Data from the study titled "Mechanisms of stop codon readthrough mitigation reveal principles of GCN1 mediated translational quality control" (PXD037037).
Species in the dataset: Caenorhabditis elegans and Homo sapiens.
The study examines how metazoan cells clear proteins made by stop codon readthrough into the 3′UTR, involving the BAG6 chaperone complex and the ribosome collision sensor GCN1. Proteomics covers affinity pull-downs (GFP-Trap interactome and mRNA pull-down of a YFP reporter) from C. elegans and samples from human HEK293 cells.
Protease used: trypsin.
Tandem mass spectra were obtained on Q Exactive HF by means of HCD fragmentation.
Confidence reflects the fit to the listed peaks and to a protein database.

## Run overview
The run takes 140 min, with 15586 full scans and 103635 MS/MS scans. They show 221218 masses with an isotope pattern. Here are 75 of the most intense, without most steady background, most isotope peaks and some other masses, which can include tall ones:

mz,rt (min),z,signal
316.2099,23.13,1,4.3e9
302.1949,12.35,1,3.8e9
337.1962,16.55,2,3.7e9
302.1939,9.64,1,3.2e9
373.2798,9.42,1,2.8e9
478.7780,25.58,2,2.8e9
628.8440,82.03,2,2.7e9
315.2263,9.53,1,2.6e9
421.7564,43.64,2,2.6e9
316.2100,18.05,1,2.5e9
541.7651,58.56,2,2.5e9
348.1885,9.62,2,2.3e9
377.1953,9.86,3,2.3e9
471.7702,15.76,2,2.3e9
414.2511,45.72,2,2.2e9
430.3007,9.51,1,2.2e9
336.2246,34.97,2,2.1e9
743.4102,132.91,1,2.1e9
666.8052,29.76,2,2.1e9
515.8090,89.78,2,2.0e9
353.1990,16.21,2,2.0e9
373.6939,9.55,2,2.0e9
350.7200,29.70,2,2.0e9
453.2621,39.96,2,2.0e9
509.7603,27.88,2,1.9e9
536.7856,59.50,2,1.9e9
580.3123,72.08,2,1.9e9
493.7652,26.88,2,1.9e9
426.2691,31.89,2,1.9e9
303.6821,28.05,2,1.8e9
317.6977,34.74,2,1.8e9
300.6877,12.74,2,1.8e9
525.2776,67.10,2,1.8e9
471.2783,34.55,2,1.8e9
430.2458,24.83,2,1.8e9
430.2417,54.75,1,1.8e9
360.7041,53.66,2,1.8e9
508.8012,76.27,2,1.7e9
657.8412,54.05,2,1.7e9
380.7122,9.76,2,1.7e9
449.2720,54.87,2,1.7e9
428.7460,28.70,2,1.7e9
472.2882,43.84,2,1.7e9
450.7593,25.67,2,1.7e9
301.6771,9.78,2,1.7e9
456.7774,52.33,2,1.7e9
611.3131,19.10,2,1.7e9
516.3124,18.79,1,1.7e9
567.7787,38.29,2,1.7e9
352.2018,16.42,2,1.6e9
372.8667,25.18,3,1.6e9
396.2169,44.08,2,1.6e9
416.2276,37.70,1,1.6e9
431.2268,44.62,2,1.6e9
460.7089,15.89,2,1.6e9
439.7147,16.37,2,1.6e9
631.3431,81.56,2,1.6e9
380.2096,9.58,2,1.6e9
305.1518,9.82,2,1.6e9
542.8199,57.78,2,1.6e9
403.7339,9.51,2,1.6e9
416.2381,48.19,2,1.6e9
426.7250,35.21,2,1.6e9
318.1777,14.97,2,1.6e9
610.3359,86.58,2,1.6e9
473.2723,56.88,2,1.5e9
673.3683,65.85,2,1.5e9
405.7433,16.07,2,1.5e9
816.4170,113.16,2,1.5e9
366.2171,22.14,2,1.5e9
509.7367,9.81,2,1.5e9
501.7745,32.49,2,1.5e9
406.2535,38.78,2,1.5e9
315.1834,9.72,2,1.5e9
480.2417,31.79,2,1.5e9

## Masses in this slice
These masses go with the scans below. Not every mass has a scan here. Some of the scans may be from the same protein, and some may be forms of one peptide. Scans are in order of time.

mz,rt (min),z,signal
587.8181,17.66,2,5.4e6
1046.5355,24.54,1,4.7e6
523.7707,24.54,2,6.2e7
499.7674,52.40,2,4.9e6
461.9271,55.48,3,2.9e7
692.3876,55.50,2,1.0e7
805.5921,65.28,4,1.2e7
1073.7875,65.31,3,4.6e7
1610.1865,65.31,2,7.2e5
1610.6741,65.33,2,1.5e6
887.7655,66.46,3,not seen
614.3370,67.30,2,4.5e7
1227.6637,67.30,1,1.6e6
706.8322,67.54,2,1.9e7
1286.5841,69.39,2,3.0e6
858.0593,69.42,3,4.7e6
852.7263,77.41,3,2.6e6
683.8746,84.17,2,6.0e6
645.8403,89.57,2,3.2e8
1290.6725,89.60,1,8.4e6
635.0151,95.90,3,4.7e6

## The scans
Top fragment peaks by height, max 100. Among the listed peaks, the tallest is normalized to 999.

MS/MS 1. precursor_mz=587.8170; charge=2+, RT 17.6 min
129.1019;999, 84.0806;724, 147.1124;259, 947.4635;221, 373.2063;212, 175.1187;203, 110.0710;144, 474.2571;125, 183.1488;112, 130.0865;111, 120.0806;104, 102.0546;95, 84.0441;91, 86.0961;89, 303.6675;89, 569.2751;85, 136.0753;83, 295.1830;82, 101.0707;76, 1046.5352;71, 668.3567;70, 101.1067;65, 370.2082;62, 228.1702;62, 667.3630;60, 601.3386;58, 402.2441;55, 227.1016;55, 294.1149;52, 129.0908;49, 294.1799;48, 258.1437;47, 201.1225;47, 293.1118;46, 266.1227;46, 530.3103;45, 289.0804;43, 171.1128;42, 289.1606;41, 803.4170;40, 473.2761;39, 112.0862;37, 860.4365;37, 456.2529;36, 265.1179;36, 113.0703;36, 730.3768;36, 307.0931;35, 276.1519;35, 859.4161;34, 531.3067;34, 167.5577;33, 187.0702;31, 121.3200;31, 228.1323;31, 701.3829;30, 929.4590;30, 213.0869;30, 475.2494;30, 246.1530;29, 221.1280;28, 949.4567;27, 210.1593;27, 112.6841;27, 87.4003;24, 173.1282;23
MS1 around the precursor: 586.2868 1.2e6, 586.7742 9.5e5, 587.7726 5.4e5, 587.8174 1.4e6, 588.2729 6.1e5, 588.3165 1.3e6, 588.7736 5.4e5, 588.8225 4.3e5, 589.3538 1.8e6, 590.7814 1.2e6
Peak assignments: y1 at 147.1124, y2 at 276.1519, y3 at 373.2063, y4 at 474.2571, y7 at 803.4170, y8 at 860.4365, y9 at 947.4635, y10 at 1046.5352, b2 at 228.1702, b5 at 473.2761, b7 at 701.3829, y1-H2O at 129.1019, y1-NH3 at 130.0865, y2-H2O at 258.1437, y9-H2O at 929.4590, b2-H2O at 210.1593, b5-NH3 at 456.2529, b5-H2O(2+) at 228.1323, a1 at 101.1067, immonium E-H2O at 84.0441, immonium K-NH3 at 84.0806, immonium L/I at 86.0961, immonium E at 102.0546
Sequence: KVSGTLDTPEK, probability 99%

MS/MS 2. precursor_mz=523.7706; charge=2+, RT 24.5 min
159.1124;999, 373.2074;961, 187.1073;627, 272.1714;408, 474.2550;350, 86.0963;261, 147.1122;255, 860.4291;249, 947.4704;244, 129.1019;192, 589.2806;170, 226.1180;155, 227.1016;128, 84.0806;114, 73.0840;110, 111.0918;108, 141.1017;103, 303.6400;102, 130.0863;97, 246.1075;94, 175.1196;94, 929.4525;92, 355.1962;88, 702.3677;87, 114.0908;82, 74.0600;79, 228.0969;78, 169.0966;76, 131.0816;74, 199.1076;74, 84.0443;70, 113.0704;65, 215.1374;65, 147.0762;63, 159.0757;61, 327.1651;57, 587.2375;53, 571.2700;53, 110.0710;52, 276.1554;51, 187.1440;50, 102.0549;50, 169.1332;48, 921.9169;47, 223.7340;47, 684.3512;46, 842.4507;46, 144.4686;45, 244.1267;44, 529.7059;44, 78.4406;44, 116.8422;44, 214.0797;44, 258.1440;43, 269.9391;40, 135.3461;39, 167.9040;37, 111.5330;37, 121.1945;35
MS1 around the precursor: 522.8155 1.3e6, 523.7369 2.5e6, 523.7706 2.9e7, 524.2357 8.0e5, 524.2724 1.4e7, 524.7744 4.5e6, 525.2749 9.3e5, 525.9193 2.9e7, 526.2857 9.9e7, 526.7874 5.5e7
Relative to scan 1, this peptide measures about 128.09 Da lighter. The peaks in common include that scan's y1, y2, y3, y4, y8 and y9.
Peak assignments: y1 at 147.1122, y2 at 276.1554, y3 at 373.2074, y4 at 474.2550, y5 at 589.2806, y6 at 702.3677, y8 at 860.4291, y9 at 947.4704, b2 at 187.1073, b3 at 244.1267, y1-H2O at 129.1019, y1-NH3 at 130.0863, y2-H2O at 258.1440, y3-H2O at 355.1962, y5-H2O at 571.2700, y6-H2O at 684.3512, y9-H2O at 929.4525, b2-H2O at 169.0966, b3-H2O at 226.1180, b4-H2O at 327.1651, a2 at 159.1124, int(GT-CO) at 131.0816, int(GT) at 159.0757, int(TL-CO) at 187.1440, int(TP) at 199.1076, int(TL) at 215.1374, int(PE) at 227.1016, int(SGT-H2O) at 228.0969, int(SGT) at 246.1075, immonium T at 74.0600, immonium E-H2O at 84.0443, immonium K-NH3 at 84.0806, immonium L/I at 86.0963, immonium E at 102.0549
Sequence: VSGTLDTPEK, probability 99%

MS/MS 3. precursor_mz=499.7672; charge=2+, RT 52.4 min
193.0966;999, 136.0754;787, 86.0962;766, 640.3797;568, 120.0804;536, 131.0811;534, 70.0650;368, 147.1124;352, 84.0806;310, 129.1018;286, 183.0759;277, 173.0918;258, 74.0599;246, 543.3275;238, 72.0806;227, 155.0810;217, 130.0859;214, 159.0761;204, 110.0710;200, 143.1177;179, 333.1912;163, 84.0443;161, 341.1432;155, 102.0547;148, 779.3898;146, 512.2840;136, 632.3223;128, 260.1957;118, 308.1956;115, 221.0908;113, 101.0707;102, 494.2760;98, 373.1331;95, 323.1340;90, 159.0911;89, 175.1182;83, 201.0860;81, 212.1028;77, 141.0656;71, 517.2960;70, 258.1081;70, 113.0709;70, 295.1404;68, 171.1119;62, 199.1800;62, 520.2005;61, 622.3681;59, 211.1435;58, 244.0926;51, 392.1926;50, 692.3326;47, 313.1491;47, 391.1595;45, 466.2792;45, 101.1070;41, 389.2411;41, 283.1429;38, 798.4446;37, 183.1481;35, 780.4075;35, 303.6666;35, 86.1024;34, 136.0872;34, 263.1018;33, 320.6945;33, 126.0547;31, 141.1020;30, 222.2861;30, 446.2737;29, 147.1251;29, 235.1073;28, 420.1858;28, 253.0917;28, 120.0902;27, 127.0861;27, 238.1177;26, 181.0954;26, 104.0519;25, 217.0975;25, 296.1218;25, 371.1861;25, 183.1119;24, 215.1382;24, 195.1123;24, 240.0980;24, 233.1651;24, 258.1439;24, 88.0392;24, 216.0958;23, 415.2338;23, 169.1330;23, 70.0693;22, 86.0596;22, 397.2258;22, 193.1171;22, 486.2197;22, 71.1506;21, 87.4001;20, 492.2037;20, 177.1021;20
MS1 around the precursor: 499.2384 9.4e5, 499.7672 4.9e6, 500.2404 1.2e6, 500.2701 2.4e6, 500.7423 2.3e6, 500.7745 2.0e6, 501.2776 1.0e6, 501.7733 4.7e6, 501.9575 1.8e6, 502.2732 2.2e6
Peak assignments: y1 at 147.1124, y2 at 333.1912, y3 at 446.2737, y4 at 543.3275, y5 at 640.3797, y5(2+) at 320.6945, y7 at 798.4446, b2 at 201.0860, b3 at 258.1081, y1-H2O at 129.1018, y1-NH3 at 130.0859, b2-H2O at 183.0759, b3-H2O at 240.0980, b4-H2O at 341.1432, a1 at 102.0547, a2 at 173.0918, int(PPL) at 308.1956, int(PPLW) at 494.2760, immonium P at 70.0650, immonium T at 74.0599, immonium E-H2O at 84.0443, immonium K-NH3 at 84.0806, immonium L/I at 86.0962, immonium K at 101.1070, immonium W at 159.0911
Sequence: EAGTPPLWK, probability 99%
Another precursor seems to contribute: GYFDQELK [z=2] - b2 at 221.0908, y2 at 260.1957, y3 at 389.2411, y4 at 517.2960, y5 at 632.3223, y6 at 779.3898

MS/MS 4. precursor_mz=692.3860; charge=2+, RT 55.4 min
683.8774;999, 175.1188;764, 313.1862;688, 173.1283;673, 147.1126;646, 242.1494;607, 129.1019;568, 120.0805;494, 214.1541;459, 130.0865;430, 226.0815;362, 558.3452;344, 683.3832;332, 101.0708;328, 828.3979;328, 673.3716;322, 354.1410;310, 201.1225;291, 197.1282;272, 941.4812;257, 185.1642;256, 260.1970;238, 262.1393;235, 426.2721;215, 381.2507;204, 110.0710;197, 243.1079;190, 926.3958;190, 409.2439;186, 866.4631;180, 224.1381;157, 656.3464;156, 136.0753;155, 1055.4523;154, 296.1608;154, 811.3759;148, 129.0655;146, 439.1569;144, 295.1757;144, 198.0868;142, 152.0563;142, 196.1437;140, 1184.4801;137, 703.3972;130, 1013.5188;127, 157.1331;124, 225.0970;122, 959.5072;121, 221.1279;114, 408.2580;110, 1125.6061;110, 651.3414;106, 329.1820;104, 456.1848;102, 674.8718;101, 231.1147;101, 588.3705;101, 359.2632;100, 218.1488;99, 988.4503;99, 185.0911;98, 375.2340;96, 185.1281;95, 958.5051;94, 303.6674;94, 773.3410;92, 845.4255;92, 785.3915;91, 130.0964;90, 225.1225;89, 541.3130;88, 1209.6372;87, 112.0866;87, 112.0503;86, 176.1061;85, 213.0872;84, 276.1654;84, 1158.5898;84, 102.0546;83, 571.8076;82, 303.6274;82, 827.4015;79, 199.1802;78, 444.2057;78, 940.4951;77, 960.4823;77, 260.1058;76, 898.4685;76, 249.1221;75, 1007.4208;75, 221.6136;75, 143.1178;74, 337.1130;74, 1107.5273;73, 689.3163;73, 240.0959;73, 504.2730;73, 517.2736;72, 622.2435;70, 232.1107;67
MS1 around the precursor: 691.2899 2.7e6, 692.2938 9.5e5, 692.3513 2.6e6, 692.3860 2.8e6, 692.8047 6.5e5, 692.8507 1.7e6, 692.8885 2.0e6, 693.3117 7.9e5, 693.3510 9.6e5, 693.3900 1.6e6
Peak assignments: y1 at 175.1188, y4 at 558.3452, y5 at 673.3716, y7 at 845.4255, y8 at 958.5051, b2 at 242.1494, b3 at 313.1862, b4 at 426.2721, y5-NH3 at 656.3464, y7-H2O at 827.4015, y7-NH3 at 828.3979, y8-H2O at 940.4951, y8-NH3 at 941.4812, y10-NH3 at 1125.6061, b2-H2O at 224.1381, b2-NH3 at 225.1225, b3-H2O at 295.1757, b3-NH3 at 296.1608, b4-H2O at 408.2580, b4-NH3 at 409.2439, a1 at 101.0708, a2 at 214.1541, p-H2O(2+) at 683.3832, p-NH3(2+) at 683.8774, immonium R-NH3 at 112.0866
Sequence: QLAIIGDDINRR, probability 99%
Another precursor seems to contribute: QNQFYDTQVIK [z=2] - y1 at 147.1126, b2 at 243.1079, y2 at 260.1970, y3 at 359.2632, y5 at 588.3705, y6 at 703.3972, y7 at 866.4631

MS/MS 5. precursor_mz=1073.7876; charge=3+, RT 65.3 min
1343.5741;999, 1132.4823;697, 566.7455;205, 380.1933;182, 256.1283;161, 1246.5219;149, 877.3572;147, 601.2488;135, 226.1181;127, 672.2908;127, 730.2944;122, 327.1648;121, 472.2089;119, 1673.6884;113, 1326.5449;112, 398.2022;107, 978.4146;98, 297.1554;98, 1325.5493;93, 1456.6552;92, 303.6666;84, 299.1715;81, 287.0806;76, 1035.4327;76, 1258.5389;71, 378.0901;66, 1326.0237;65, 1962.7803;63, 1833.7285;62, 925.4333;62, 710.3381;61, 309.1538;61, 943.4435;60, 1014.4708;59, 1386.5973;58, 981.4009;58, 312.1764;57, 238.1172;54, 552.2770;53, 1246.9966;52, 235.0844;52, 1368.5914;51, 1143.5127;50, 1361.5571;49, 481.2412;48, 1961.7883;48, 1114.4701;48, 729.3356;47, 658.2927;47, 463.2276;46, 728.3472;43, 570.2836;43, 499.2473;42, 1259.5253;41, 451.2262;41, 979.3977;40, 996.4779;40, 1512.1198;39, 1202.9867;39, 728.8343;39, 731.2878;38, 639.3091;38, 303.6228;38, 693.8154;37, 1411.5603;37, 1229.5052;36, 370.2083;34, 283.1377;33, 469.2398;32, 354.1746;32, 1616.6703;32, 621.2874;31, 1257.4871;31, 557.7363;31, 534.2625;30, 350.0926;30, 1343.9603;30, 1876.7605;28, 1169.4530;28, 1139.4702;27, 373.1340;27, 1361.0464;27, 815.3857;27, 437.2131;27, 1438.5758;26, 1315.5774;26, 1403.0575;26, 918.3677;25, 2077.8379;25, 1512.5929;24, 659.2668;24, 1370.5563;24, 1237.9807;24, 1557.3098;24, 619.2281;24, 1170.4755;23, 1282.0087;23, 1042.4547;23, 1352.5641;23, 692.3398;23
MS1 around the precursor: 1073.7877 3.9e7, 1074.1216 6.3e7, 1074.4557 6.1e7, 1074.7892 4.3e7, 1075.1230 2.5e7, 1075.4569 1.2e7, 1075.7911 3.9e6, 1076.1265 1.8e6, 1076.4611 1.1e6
Peak assignments: y2 at 312.1764, y3 at 472.2089, y4 at 601.2488, y5 at 730.2944, y6 at 877.3572, y7 at 978.4146, y8 at 1035.4327, y9 at 1132.4823, y9(2+) at 566.7455, y10 at 1246.5219, y11 at 1343.5741, y11(2+) at 672.2908, y12 at 1456.6552, y12(2+) at 728.8343, y13 at 1616.6703, y14 at 1673.6884, y15 at 1833.7285, y17 at 1961.7883, y17(2+) at 981.4009, y22(2+) at 1202.9867, y24(2+) at 1282.0087, y25(2+) at 1325.5493, y26(2+) at 1361.0464, y27(2+) at 1411.5603, b3 at 256.1283, b4 at 327.1648, b5 at 398.2022, b6 at 499.2473, b7 at 570.2836, b9 at 728.3472, b10 at 815.3857, b12 at 943.4435, b13 at 1014.4708, b14 at 1143.5127, b15 at 1258.5389, b16 at 1315.5774, b17 at 1386.5973, b21 at 1876.7605, y9-H2O at 1114.4701, y9-H2O(2+) at 557.7363, y10-NH3 at 1229.5052, y11-NH3 at 1326.5449, y23-NH3(2+) at 1237.9807, y26-NH3(2+) at 1352.5641, y27-NH3(2+) at 1403.0575, y28-NH3(2+) at 1438.5758, b3-H2O at 238.1172, b4-H2O at 309.1538, b5-H2O at 380.1933, b6-H2O at 481.2412, b7-H2O at 552.2770, b8-H2O at 639.3091, b9-H2O at 710.3381, b12-H2O at 925.4333, b13-H2O at 996.4779, b17-H2O at 1368.5914, a4 at 299.1715, a5 at 370.2083, int(PGA) at 226.1181, int(PGAA) at 297.1554, int(AEDG) at 373.1340, int(C[Carbamidomethyl]GC[Carbamidomethyl]) at 378.0901, int(PGAATA) at 469.2398, y12(2+) iso1 at 729.3356, y26(2+) iso1 at 1361.5571, y17 iso1 at 1962.7803
Sequence: TPGAATASASGAAEDGAC[Carbamidomethyl]GC[Carbamidomethyl]LPNPGTFEEC[Carbamidomethyl]HR, probability 99%

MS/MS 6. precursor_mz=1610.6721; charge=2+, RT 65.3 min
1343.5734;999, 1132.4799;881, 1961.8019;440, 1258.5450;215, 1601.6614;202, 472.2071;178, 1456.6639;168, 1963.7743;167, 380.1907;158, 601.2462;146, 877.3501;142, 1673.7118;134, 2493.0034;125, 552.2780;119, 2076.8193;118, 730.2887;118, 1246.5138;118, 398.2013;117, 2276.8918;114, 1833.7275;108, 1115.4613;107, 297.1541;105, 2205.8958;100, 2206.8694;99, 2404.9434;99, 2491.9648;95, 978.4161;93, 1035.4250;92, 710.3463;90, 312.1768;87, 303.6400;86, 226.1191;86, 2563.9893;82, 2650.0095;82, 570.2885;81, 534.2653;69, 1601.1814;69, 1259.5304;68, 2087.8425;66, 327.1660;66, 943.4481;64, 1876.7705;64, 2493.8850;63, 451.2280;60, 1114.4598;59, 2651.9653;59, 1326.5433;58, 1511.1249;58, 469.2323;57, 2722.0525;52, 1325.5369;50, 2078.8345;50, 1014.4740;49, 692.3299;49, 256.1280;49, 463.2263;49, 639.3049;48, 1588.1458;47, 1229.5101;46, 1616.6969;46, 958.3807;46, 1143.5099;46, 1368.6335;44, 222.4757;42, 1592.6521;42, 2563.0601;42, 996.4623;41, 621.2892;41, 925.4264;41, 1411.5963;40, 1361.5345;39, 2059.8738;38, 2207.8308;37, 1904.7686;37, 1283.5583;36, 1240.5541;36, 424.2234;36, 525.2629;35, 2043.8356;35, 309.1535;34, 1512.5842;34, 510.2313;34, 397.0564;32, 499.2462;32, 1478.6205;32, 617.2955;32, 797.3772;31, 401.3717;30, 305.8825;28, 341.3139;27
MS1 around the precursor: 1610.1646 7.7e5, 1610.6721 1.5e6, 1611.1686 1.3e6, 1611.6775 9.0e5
Peak assignments: y2 at 312.1768, y3 at 472.2071, y4 at 601.2462, y5 at 730.2887, y6 at 877.3501, y7 at 978.4161, y8 at 1035.4250, y9 at 1132.4799, y10 at 1246.5138, y11 at 1343.5734, y12 at 1456.6639, y13 at 1616.6969, y14 at 1673.7118, y15 at 1833.7275, y16 at 1904.7686, y17 at 1961.8019, y18 at 2076.8193, y19 at 2205.8958, y20 at 2276.8918, y22 at 2404.9434, y23 at 2491.9648, y24 at 2563.0601, y25(2+) at 1325.5369, y27(2+) at 1411.5963, y30(2+) at 1511.1249, b3 at 256.1280, b4 at 327.1660, b5 at 398.2013, b6 at 499.2462, b7 at 570.2885, b12 at 943.4481, b13 at 1014.4740, b14 at 1143.5099, b15 at 1258.5450, b21 at 1876.7705, b23 at 2087.8425, y9-H2O at 1114.4598, y9-NH3 at 1115.4613, y10-NH3 at 1229.5101, y11-NH3 at 1326.5433, b4-H2O at 309.1535, b5-H2O at 380.1907, b7-H2O at 552.2780, b8-H2O at 639.3049, b9-H2O at 710.3463, b10-H2O at 797.3772, b12-H2O at 925.4264, b13-H2O at 996.4623, b15-H2O at 1240.5541, a23 at 2059.8738, p-H2O(2+) at 1601.1814, p-NH3(2+) at 1601.6614, int(PGA) at 226.1191, int(PGAA) at 297.1541
Sequence: TPGAATASASGAAEDGAC[Carbamidomethyl]GC[Carbamidomethyl]LPNPGTFEEC[Carbamidomethyl]HR via the M+1 peak, probability 99%

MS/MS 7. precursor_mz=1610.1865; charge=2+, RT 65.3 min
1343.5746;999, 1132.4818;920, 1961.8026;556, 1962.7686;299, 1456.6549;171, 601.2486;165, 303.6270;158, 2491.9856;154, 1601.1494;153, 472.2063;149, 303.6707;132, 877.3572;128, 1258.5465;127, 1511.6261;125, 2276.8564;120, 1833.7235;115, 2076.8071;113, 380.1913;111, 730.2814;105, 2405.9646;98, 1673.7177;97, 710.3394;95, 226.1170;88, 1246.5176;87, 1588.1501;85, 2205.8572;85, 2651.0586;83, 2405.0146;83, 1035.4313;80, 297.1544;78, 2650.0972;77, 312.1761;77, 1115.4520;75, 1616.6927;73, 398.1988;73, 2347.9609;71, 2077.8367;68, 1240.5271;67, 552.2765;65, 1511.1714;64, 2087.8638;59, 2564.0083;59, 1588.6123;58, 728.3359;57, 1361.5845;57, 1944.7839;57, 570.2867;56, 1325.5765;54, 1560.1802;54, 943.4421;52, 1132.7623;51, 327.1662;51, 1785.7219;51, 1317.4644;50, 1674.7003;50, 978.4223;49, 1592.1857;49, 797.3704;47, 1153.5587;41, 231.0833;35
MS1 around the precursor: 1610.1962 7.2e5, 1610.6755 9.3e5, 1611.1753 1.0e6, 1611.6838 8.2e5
The same neutral mass as scan 5, in a different charge state and at about the same time. Recurring here: that scan's y9, y10, y11, y12, y13, y14, y15 and y17.
Peak assignments: y2 at 312.1761, y3 at 472.2063, y4 at 601.2486, y5 at 730.2814, y6 at 877.3572, y7 at 978.4223, y8 at 1035.4313, y9 at 1132.4818, y10 at 1246.5176, y11 at 1343.5746, y12 at 1456.6549, y13 at 1616.6927, y14 at 1673.7177, y15 at 1833.7235, y17 at 1961.8026, y18 at 2076.8071, y19 at 2205.8572, y21 at 2347.9609, y23 at 2491.9856, y25 at 2650.0972, b4 at 327.1662, b5 at 398.1988, b7 at 570.2867, b12 at 943.4421, b15 at 1258.5465, b23 at 2087.8638, y9-NH3 at 1115.4520, y11-H2O at 1325.5765, y17-NH3 at 1944.7839, b5-H2O at 380.1913, b7-H2O at 552.2765, b9-H2O at 710.3394, b10-H2O at 797.3704, b15-H2O at 1240.5271, p-H2O(2+) at 1601.1494, int(PGA) at 226.1170, int(PGAA) at 297.1544
Sequence: TPGAATASASGAAEDGAC[Carbamidomethyl]GC[Carbamidomethyl]LPNPGTFEEC[Carbamidomethyl]HR, probability 90%

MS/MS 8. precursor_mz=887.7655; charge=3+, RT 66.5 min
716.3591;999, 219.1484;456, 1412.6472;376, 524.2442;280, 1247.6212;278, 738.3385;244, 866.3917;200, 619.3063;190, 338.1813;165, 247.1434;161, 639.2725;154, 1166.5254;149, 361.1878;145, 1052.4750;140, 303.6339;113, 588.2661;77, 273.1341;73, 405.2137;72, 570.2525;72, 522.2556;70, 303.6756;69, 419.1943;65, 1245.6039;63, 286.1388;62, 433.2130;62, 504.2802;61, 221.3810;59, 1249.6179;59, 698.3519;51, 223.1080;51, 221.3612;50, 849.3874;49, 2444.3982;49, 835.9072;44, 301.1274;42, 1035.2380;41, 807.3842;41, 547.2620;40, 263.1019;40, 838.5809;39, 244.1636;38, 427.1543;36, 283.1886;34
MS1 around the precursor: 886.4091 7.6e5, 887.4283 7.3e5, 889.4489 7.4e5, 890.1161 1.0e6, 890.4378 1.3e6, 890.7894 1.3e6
Peak assignments: y2 at 338.1813, y4 at 524.2442, y5 at 639.2725, y6 at 738.3385, y7 at 866.3917, y8 at 1052.4750, y9 at 1166.5254, y11 at 1412.6472, b11 at 1247.6212, int(FVN) at 361.1878, int(FVNW) at 547.2620
Sequence: SKM[Oxidation]AIQTQQSKFVNWQVDGEYR via the M+2 peak, probability 25%; SKM[Oxidation]AIQTQ[Deamidated]QSKFVNWQVDGEYR via the M+1 peak, probability 20%; SKM[Oxidation]AIQTQQ[Deamidated]SKFVNWQVDGEYR via the M+1 peak, probability 20%; SKM[Oxidation]AIQ[Deamidated]TQQSKFVNWQVDGEYR via the M+1 peak, probability 20%
The 1 Da shift has two readings: isotope or deamidation.

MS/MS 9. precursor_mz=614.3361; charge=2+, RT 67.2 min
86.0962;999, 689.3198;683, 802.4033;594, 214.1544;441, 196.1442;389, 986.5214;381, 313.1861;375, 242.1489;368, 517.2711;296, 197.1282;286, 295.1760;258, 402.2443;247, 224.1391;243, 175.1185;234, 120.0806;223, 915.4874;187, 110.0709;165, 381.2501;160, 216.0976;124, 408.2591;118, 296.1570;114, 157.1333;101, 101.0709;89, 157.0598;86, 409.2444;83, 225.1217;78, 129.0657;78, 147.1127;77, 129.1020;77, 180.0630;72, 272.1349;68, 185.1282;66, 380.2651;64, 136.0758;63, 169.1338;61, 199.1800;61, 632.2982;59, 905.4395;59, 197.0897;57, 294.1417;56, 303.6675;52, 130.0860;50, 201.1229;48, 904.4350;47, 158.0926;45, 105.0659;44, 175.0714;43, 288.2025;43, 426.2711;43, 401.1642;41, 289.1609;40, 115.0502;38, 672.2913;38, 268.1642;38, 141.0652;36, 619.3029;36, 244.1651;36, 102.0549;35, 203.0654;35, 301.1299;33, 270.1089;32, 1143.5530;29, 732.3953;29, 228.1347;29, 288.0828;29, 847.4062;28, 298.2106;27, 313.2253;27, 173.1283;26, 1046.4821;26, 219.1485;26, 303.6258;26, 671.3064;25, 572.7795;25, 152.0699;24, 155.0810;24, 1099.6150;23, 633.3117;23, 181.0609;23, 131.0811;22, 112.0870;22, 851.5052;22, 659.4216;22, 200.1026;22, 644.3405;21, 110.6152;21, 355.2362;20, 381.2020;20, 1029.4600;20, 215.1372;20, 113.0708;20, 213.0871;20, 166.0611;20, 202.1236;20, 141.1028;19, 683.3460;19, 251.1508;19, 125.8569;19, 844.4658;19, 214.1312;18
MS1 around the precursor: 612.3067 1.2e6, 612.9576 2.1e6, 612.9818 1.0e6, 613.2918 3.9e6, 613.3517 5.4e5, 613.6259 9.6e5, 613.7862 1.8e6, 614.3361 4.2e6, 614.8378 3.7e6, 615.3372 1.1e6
Relative to scan 4, the neutral mass is about 156.10 Da lighter. Shared peaks include scan 4's b2, b3, b4 and y1. Shifted by that mass: that scan's y4 to 402.2443 (y3 here), y5 to 517.2711 (y4 here), y7 to 689.3198 (y6 here), y8 to 802.4033 (y7 here).
Peak assignments: y1 at 175.1185, y2 at 289.1609, y3 at 402.2443, y4 at 517.2711, y5 at 632.2982, y6 at 689.3198, y7 at 802.4033, y8 at 915.4874, y9 at 986.5214, y10 at 1099.6150, b2 at 242.1489, b3 at 313.1861, b4 at 426.2711, y1-NH3 at 158.0926, y2-NH3 at 272.1349, y6-H2O at 671.3064, y6-NH3 at 672.2913, b2-H2O at 224.1391, b2-NH3 at 225.1217, b3-H2O at 295.1760, b3-NH3 at 296.1570, b4-H2O at 408.2591, b4-NH3 at 409.2444, a1 at 101.0709, a2 at 214.1544, int(LA-CO) at 157.1333, int(LA) at 185.1282, int(IN) at 228.1347, int(GDD) at 288.0828, int(LAI) at 298.2106, int(IGDD) at 401.1642, immonium L/I at 86.0962, immonium R-NH3 at 112.0870
Sequence: QLAIIGDDINR, probability 99%

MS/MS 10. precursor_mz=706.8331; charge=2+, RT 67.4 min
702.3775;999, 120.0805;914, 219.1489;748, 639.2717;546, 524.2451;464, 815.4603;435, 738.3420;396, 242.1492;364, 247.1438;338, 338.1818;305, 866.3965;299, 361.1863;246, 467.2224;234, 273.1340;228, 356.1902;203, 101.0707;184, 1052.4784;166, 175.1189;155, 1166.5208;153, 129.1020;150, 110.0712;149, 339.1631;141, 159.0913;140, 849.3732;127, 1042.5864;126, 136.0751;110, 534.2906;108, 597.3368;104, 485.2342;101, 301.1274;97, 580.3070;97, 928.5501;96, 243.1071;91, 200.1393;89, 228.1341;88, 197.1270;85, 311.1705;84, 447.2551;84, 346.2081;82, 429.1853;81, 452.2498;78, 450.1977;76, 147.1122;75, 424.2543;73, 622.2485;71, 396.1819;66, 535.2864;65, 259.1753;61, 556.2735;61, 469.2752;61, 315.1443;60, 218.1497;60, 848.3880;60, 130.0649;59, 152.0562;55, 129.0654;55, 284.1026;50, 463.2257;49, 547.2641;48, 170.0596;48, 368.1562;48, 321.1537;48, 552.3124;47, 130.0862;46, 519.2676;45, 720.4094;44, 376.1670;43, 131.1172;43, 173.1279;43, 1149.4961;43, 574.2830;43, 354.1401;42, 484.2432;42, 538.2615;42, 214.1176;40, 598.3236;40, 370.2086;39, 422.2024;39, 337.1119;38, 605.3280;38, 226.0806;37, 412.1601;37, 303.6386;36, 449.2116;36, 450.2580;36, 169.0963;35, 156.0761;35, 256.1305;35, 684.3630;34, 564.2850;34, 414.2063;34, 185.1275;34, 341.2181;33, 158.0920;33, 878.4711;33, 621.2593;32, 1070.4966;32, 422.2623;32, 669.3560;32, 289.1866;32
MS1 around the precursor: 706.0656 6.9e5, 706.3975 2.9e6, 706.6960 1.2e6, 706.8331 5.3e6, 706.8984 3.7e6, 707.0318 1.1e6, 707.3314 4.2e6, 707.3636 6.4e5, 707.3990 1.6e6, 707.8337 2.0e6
Peak assignments: y1 at 175.1189, y2 at 338.1818, y3 at 467.2224, y4 at 524.2451, y5 at 639.2717, y6 at 738.3420, y7 at 866.3965, y8 at 1052.4784, y9 at 1166.5208, b2 at 247.1438, b3 at 361.1863, b4 at 547.2641, y1-NH3 at 158.0920, y2-NH3 at 321.1537, y3-H2O at 449.2116, y3-NH3 at 450.1977, y5-H2O at 621.2593, y5-NH3 at 622.2485, y7-H2O at 848.3880, y7-NH3 at 849.3732, y9-NH3 at 1149.4961, a2 at 219.1489, a4 at 519.2676, int(QV-CO) at 200.1393, int(VN) at 214.1176, int(QV) at 228.1341, int(NW-CO) at 273.1340, int(NW) at 301.1274, int(WQ) at 315.1443, int(NWQ) at 429.1853, immonium Q at 101.0707, immonium F at 120.0805, immonium Y at 136.0751, immonium W at 159.0913
Sequence: FVNWQVDGEYR, probability 99%
Another precursor seems to contribute: GALQNIIPASTGAAK [z=2] - b2 at 129.0654, y1 at 147.1122, y2 at 218.1497, b3 at 242.1492, y3 at 289.1866, y4 at 346.2081, b4 at 370.2086, y5 at 447.2551, y6 at 534.2906, b6 at 597.3368, y7 at 605.3280, y8 at 702.3775, y9 at 815.4603, y10 at 928.5501, y11 at 1042.5864

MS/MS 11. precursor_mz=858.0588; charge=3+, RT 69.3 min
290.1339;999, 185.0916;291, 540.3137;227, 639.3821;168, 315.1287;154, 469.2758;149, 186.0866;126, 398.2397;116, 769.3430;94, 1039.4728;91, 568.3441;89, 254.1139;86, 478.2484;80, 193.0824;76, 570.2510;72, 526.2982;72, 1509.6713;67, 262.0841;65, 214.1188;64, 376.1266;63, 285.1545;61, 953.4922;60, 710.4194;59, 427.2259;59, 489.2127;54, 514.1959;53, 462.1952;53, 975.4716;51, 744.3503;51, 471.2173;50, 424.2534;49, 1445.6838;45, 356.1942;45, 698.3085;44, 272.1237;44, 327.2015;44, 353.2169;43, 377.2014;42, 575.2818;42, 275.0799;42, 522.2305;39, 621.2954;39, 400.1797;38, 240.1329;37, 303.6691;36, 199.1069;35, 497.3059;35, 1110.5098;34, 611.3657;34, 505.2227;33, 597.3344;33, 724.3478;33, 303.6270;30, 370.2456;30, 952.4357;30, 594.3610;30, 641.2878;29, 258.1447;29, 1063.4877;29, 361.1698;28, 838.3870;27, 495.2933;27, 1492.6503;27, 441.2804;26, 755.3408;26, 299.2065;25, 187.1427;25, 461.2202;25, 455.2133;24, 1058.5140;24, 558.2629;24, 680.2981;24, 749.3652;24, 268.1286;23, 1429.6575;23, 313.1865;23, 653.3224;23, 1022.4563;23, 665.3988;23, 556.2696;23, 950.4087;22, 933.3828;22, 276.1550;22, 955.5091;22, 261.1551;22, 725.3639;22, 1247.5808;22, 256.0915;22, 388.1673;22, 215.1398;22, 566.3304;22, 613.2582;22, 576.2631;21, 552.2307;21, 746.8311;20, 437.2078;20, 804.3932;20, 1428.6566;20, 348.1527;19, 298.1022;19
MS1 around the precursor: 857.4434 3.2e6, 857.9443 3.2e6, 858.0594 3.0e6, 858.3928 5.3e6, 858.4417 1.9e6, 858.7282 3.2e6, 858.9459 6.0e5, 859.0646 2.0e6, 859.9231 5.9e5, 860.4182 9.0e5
Peak assignments: y2 at 276.1550, y3 at 377.2014, y4 at 478.2484, y6 at 724.3478, y7 at 838.3870, y8 at 952.4357, y9 at 1039.4728, y10 at 1110.5098, y14 at 1509.6713, y14(2+) at 755.3408, b2 at 186.0866, b3 at 315.1287, b4 at 462.1952, b5 at 575.2818, b8 at 950.4087, b9 at 1063.4877, y2-H2O at 258.1447, y4-NH3 at 461.2202, y9-CH4SO at 975.4716, y9-NH3 at 1022.4563, y12-CH4SO at 1247.5808, y13-NH3(2+) at 698.3085, y14-CH4SO at 1445.6838, y14-NH3 at 1492.6503, y14-NH3(2+) at 746.8311, b3-NH3 at 298.1022, b5-NH3 at 558.2629, b8-NH3 at 933.3828
Sequence: NAEFLTC[Carbamidomethyl]NIPTSNASNNM[Oxidation]VTTEK, probability 99%

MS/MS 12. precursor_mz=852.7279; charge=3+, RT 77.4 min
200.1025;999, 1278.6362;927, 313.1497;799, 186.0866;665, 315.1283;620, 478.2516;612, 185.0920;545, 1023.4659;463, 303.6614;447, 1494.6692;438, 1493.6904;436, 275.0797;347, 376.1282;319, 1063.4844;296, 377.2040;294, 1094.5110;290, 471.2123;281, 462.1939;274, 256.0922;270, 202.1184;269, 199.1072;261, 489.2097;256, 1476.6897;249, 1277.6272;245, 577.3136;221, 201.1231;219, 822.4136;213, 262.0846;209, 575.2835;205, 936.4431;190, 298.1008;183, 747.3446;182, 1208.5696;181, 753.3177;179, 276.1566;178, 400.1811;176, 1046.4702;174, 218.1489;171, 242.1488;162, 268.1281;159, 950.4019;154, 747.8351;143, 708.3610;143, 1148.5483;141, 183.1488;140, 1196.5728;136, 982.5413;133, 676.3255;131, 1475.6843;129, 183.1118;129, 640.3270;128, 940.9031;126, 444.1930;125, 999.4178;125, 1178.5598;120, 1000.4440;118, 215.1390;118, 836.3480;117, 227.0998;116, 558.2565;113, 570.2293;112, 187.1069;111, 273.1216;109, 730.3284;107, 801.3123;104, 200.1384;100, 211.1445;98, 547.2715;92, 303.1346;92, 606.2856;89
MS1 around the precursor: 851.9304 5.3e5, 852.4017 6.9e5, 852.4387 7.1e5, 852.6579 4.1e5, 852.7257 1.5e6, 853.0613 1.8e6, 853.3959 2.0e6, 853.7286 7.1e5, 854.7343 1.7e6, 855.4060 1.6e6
Compared with scan 11, the neutral mass is about 15.99 Da lighter. Shared peaks include scan 11's b3, b4, b5, b8, b9, y2, y3 and y4. Moved by the same mass: scan 11's y6 to 708.3610, y7 to 822.4136, y8 to 936.4431, y9 to 1023.4659, y10 to 1094.5110.
Peak assignments: y2 at 276.1566, y3 at 377.2040, y4 at 478.2516, y5 at 577.3136, y6 at 708.3610, y7 at 822.4136, y8 at 936.4431, y9 at 1023.4659, y10 at 1094.5110, y11 at 1208.5696, y14 at 1493.6904, y14(2+) at 747.3446, b2 at 186.0866, b3 at 315.1283, b4 at 462.1939, b5 at 575.2835, b6 at 676.3255, b7 at 836.3480, b8 at 950.4019, b9 at 1063.4844, y14-H2O at 1475.6843, y14-NH3 at 1476.6897, b3-NH3 at 298.1008, b4-H2O at 444.1930, b5-NH3 at 558.2565, b9-NH3 at 1046.4702, int(TC[Carbamidomethyl]N) at 376.1282, int(PTSN) at 400.1811, int(LTC[Carbamidomethyl]N) at 489.2097
Sequence: NAEFLTC[Carbamidomethyl]NIPTSNASNNMVTTEK, probability 99%

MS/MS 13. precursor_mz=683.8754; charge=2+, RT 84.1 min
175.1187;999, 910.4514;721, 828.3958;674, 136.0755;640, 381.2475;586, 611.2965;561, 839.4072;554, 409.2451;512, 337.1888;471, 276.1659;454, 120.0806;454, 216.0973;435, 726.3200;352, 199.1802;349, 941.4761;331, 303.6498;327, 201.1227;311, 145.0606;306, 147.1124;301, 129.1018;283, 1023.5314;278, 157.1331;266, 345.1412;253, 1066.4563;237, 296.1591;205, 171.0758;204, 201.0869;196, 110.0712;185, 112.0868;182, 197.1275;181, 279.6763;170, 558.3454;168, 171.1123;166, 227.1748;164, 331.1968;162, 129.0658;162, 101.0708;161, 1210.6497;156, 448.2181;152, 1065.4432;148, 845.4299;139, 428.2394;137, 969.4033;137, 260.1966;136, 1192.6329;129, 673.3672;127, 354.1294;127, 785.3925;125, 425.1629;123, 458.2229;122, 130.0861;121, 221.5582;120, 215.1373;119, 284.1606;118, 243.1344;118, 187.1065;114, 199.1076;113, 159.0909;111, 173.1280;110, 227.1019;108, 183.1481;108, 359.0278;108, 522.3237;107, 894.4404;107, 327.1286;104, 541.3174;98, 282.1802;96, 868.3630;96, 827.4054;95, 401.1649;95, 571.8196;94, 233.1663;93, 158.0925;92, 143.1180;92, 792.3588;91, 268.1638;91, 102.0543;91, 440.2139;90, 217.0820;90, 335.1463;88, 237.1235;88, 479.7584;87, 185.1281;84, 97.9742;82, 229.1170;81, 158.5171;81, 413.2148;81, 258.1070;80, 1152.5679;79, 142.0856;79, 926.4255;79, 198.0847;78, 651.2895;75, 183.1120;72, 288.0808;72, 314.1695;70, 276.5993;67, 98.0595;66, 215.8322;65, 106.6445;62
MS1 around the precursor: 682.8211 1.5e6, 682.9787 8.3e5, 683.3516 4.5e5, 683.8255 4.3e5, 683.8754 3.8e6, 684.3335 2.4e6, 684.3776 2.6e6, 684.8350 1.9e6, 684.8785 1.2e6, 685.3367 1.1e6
Against scan 4, this peptide measures about 17.02 Da lighter. Shared peaks include that scan's y1, y4, y5 and y7. Moved by the same mass: scan 4's b3 to 296.1591, b4 to 409.2451.
Peak assignments: y1 at 175.1187, y4 at 558.3454, y5 at 673.3672, y7 at 845.4299, y8(2+) at 479.7584, y10(2+) at 571.8196, b3 at 296.1591, b4 at 409.2451, b5 at 522.3237, b11 at 1192.6329, y1-NH3 at 158.0925, y3-NH3 at 428.2394, y4-NH3 at 541.3174, y7-H2O at 827.4054, y7-NH3 at 828.3958, y8-NH3 at 941.4761, a2 at 197.1275, a3 at 268.1638, a4 at 381.2475, int(GDD) at 288.0808, int(IGDD) at 401.1649, immonium Q at 101.0708, immonium R-NH3 at 112.0868
Sequence: [Gln->pyro-Glu]-QLAIIGDDINRR, probability 99%
Another precursor seems to contribute: SGAELALDYLC[Carbamidomethyl]R [z=2] - b2 at 145.0606, b3 at 216.0973, b4 at 345.1412, b5 at 458.2229, y4 at 611.2965, y5 at 726.3200, y6 at 839.4072, y8 at 1023.5314, y9 at 1152.5679

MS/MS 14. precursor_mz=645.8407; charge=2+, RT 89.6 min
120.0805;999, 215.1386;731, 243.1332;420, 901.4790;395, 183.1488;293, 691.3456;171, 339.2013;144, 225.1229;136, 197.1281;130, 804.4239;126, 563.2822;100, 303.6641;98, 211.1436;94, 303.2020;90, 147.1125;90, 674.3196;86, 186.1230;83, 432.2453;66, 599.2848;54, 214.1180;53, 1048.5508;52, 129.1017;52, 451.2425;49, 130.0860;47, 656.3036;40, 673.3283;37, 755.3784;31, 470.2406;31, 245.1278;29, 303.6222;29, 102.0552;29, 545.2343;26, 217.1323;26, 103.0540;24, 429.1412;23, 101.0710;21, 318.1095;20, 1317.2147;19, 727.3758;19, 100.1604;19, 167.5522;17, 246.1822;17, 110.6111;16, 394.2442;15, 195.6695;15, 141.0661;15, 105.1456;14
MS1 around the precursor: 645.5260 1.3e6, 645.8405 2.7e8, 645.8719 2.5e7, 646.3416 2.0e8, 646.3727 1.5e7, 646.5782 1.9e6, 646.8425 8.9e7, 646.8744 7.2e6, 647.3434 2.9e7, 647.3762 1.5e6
Peak assignments: y1 at 147.1125, y2 at 246.1822, y3 at 303.2020, y4 at 432.2453, y5 at 563.2822, y6 at 691.3456, y7 at 804.4239, y8 at 901.4790, y8(2+) at 451.2425, y9 at 1048.5508, b2 at 243.1332, y1-H2O at 129.1017, y1-NH3 at 130.0860, y6-H2O at 673.3283, y6-NH3 at 674.3196, b2-H2O at 225.1229, a1 at 102.0552, a2 at 215.1386, int(PI-CO) at 183.1488, int(PI) at 211.1436, int(FP-CO) at 217.1323, int(FP) at 245.1278, int(MEG) at 318.1095, int(PIQ) at 339.2013, int(PIQM) at 470.2406, int(PIQME) at 599.2848, int(PIQMEG) at 656.3036, immonium Q at 101.0710, immonium F at 120.0805
Sequence: ELFPIQMEGVK, probability 99%

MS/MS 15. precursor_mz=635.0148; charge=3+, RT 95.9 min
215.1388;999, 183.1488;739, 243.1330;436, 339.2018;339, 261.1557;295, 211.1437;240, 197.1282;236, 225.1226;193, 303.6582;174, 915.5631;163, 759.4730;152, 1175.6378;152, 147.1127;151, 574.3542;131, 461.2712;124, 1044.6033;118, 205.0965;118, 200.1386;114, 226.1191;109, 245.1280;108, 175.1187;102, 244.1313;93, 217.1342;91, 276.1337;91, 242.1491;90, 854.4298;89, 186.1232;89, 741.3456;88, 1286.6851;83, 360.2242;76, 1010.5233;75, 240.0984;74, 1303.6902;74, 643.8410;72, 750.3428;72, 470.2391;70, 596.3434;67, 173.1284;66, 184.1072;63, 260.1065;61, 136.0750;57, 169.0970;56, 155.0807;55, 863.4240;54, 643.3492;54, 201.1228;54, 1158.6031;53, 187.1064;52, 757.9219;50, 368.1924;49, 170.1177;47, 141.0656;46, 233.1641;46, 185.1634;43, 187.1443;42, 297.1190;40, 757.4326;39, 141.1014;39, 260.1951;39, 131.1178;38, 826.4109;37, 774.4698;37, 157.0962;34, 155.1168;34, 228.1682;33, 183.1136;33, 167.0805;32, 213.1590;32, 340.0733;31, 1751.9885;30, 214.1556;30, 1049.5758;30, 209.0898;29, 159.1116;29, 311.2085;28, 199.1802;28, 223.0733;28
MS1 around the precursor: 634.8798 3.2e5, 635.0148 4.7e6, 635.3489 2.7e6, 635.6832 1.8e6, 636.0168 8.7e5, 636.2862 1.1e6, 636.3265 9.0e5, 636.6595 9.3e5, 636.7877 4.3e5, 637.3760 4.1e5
Compared with scan 14, the neutral mass is about 612.36 Da heavier. Shared peaks include scan 14's b2 and y1. Moved by the same mass, divided by the ion's charge: that scan's y3 to 915.5631 (y8 here), y4 to 1044.6033 (y9 here), y5 to 1175.6378 (y10 here), y6 to 1303.6902 (y11 here), y8(2+) to 757.4326 (y13(2+) here).
Peak assignments: y1 at 147.1127, y2 at 261.1557, y3 at 360.2242, y4 at 461.2712, y5 at 574.3542, y6 at 759.4730, y8 at 915.5631, y9 at 1044.6033, y10 at 1175.6378, y11 at 1303.6902, y13(2+) at 757.4326, b2 at 243.1330, y2-NH3 at 244.1313, y11-NH3 at 1286.6851, y11-H2O(2+) at 643.3492, y11-NH3(2+) at 643.8410, b2-H2O at 225.1226, a2 at 215.1388, int(GV) at 157.0962, int(TV-CO) at 173.1284, int(TV-H2O) at 183.1136, int(PI-CO) at 183.1488, int(TV) at 201.1228, int(PI) at 211.1437, int(IQ-CO) at 214.1556, int(FP-CO) at 217.1342, int(IQ) at 242.1491, int(FP) at 245.1280, int(QM) at 260.1065, int(PIQ) at 339.2018, int(PIQM) at 470.2391
Sequence: ELFPIQMEGVK[Carbamidomethyl]LTVNK, probability 90%

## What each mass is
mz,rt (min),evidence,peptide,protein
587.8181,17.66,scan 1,KVSGTLDTPEK,NIFK
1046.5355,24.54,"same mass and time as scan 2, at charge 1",VSGTLDTPEK,NIFK
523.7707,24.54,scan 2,VSGTLDTPEK,NIFK
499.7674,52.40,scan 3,EAGTPPLWK,ADAR
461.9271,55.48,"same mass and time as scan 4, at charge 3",QLAIIGDDINRR,BAK1
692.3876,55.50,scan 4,QLAIIGDDINRR,BAK1
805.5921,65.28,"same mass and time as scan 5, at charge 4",TPGAATASASGAAEDGAC[Carbamidomethyl]GC[Carbamidomethyl]LPNPGTFEEC[Carbamidomethyl]HR,TOMM40
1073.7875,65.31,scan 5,TPGAATASASGAAEDGAC[Carbamidomethyl]GC[Carbamidomethyl]LPNPGTFEEC[Carbamidomethyl]HR,TOMM40
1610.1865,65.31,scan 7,TPGAATASASGAAEDGAC[Carbamidomethyl]GC[Carbamidomethyl]LPNPGTFEEC[Carbamidomethyl]HR,TOMM40
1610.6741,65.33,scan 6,TPGAATASASGAAEDGAC[Carbamidomethyl]GC[Carbamidomethyl]LPNPGTFEEC[Carbamidomethyl]HR via the M+1 peak,TOMM40
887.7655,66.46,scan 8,SKM[Oxidation]AIQTQQSKFVNWQVDGEYR via the M+2 peak (uncertain),TOMM40
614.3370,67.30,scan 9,QLAIIGDDINR,BAK1
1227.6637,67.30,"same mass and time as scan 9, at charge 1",QLAIIGDDINR,BAK1
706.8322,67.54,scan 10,FVNWQVDGEYR,TOMM40
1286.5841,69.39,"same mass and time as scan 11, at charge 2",NAEFLTC[Carbamidomethyl]NIPTSNASNNM[Oxidation]VTTEK,ADAR
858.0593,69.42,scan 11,NAEFLTC[Carbamidomethyl]NIPTSNASNNM[Oxidation]VTTEK,ADAR
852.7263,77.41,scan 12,NAEFLTC[Carbamidomethyl]NIPTSNASNNMVTTEK,ADAR
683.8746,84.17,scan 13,[Gln->pyro-Glu]-QLAIIGDDINRR,BAK1
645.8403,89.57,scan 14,ELFPIQMEGVK,TOMM40
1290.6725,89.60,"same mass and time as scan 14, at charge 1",ELFPIQMEGVK,TOMM40
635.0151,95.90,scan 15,ELFPIQMEGVK[Carbamidomethyl]LTVNK,TOMM40

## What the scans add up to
- Scans 1 and 2: 2 peptides of MKI67 FHA domain-interacting nucleolar phosphoprotein (NIFK, Q9BYG3, Homo sapiens). These scans cover residues 216-226 of its 293 residues.
- Scans 3, 11 and 12: 2 peptides of Double-stranded RNA-specific adenosine deaminase (ADAR, P55265, Homo sapiens). These scans cover residues 188-196 and 386-408 of its 1226 residues.
- Scans 4, 9 and 13: 2 peptides of Bcl-2 homologous antagonist/killer (BAK1, Q16611, Homo sapiens). These scans cover residues 77-88 of its 211 residues.
- Scans 5, 6, 7, 8, 10, 14 and 15: 5 peptides of Mitochondrial import receptor subunit TOM40 homolog (TOMM40, O96008, Homo sapiens). These scans cover residues 57-88, 92-107 and 174-195 of its 361 residues.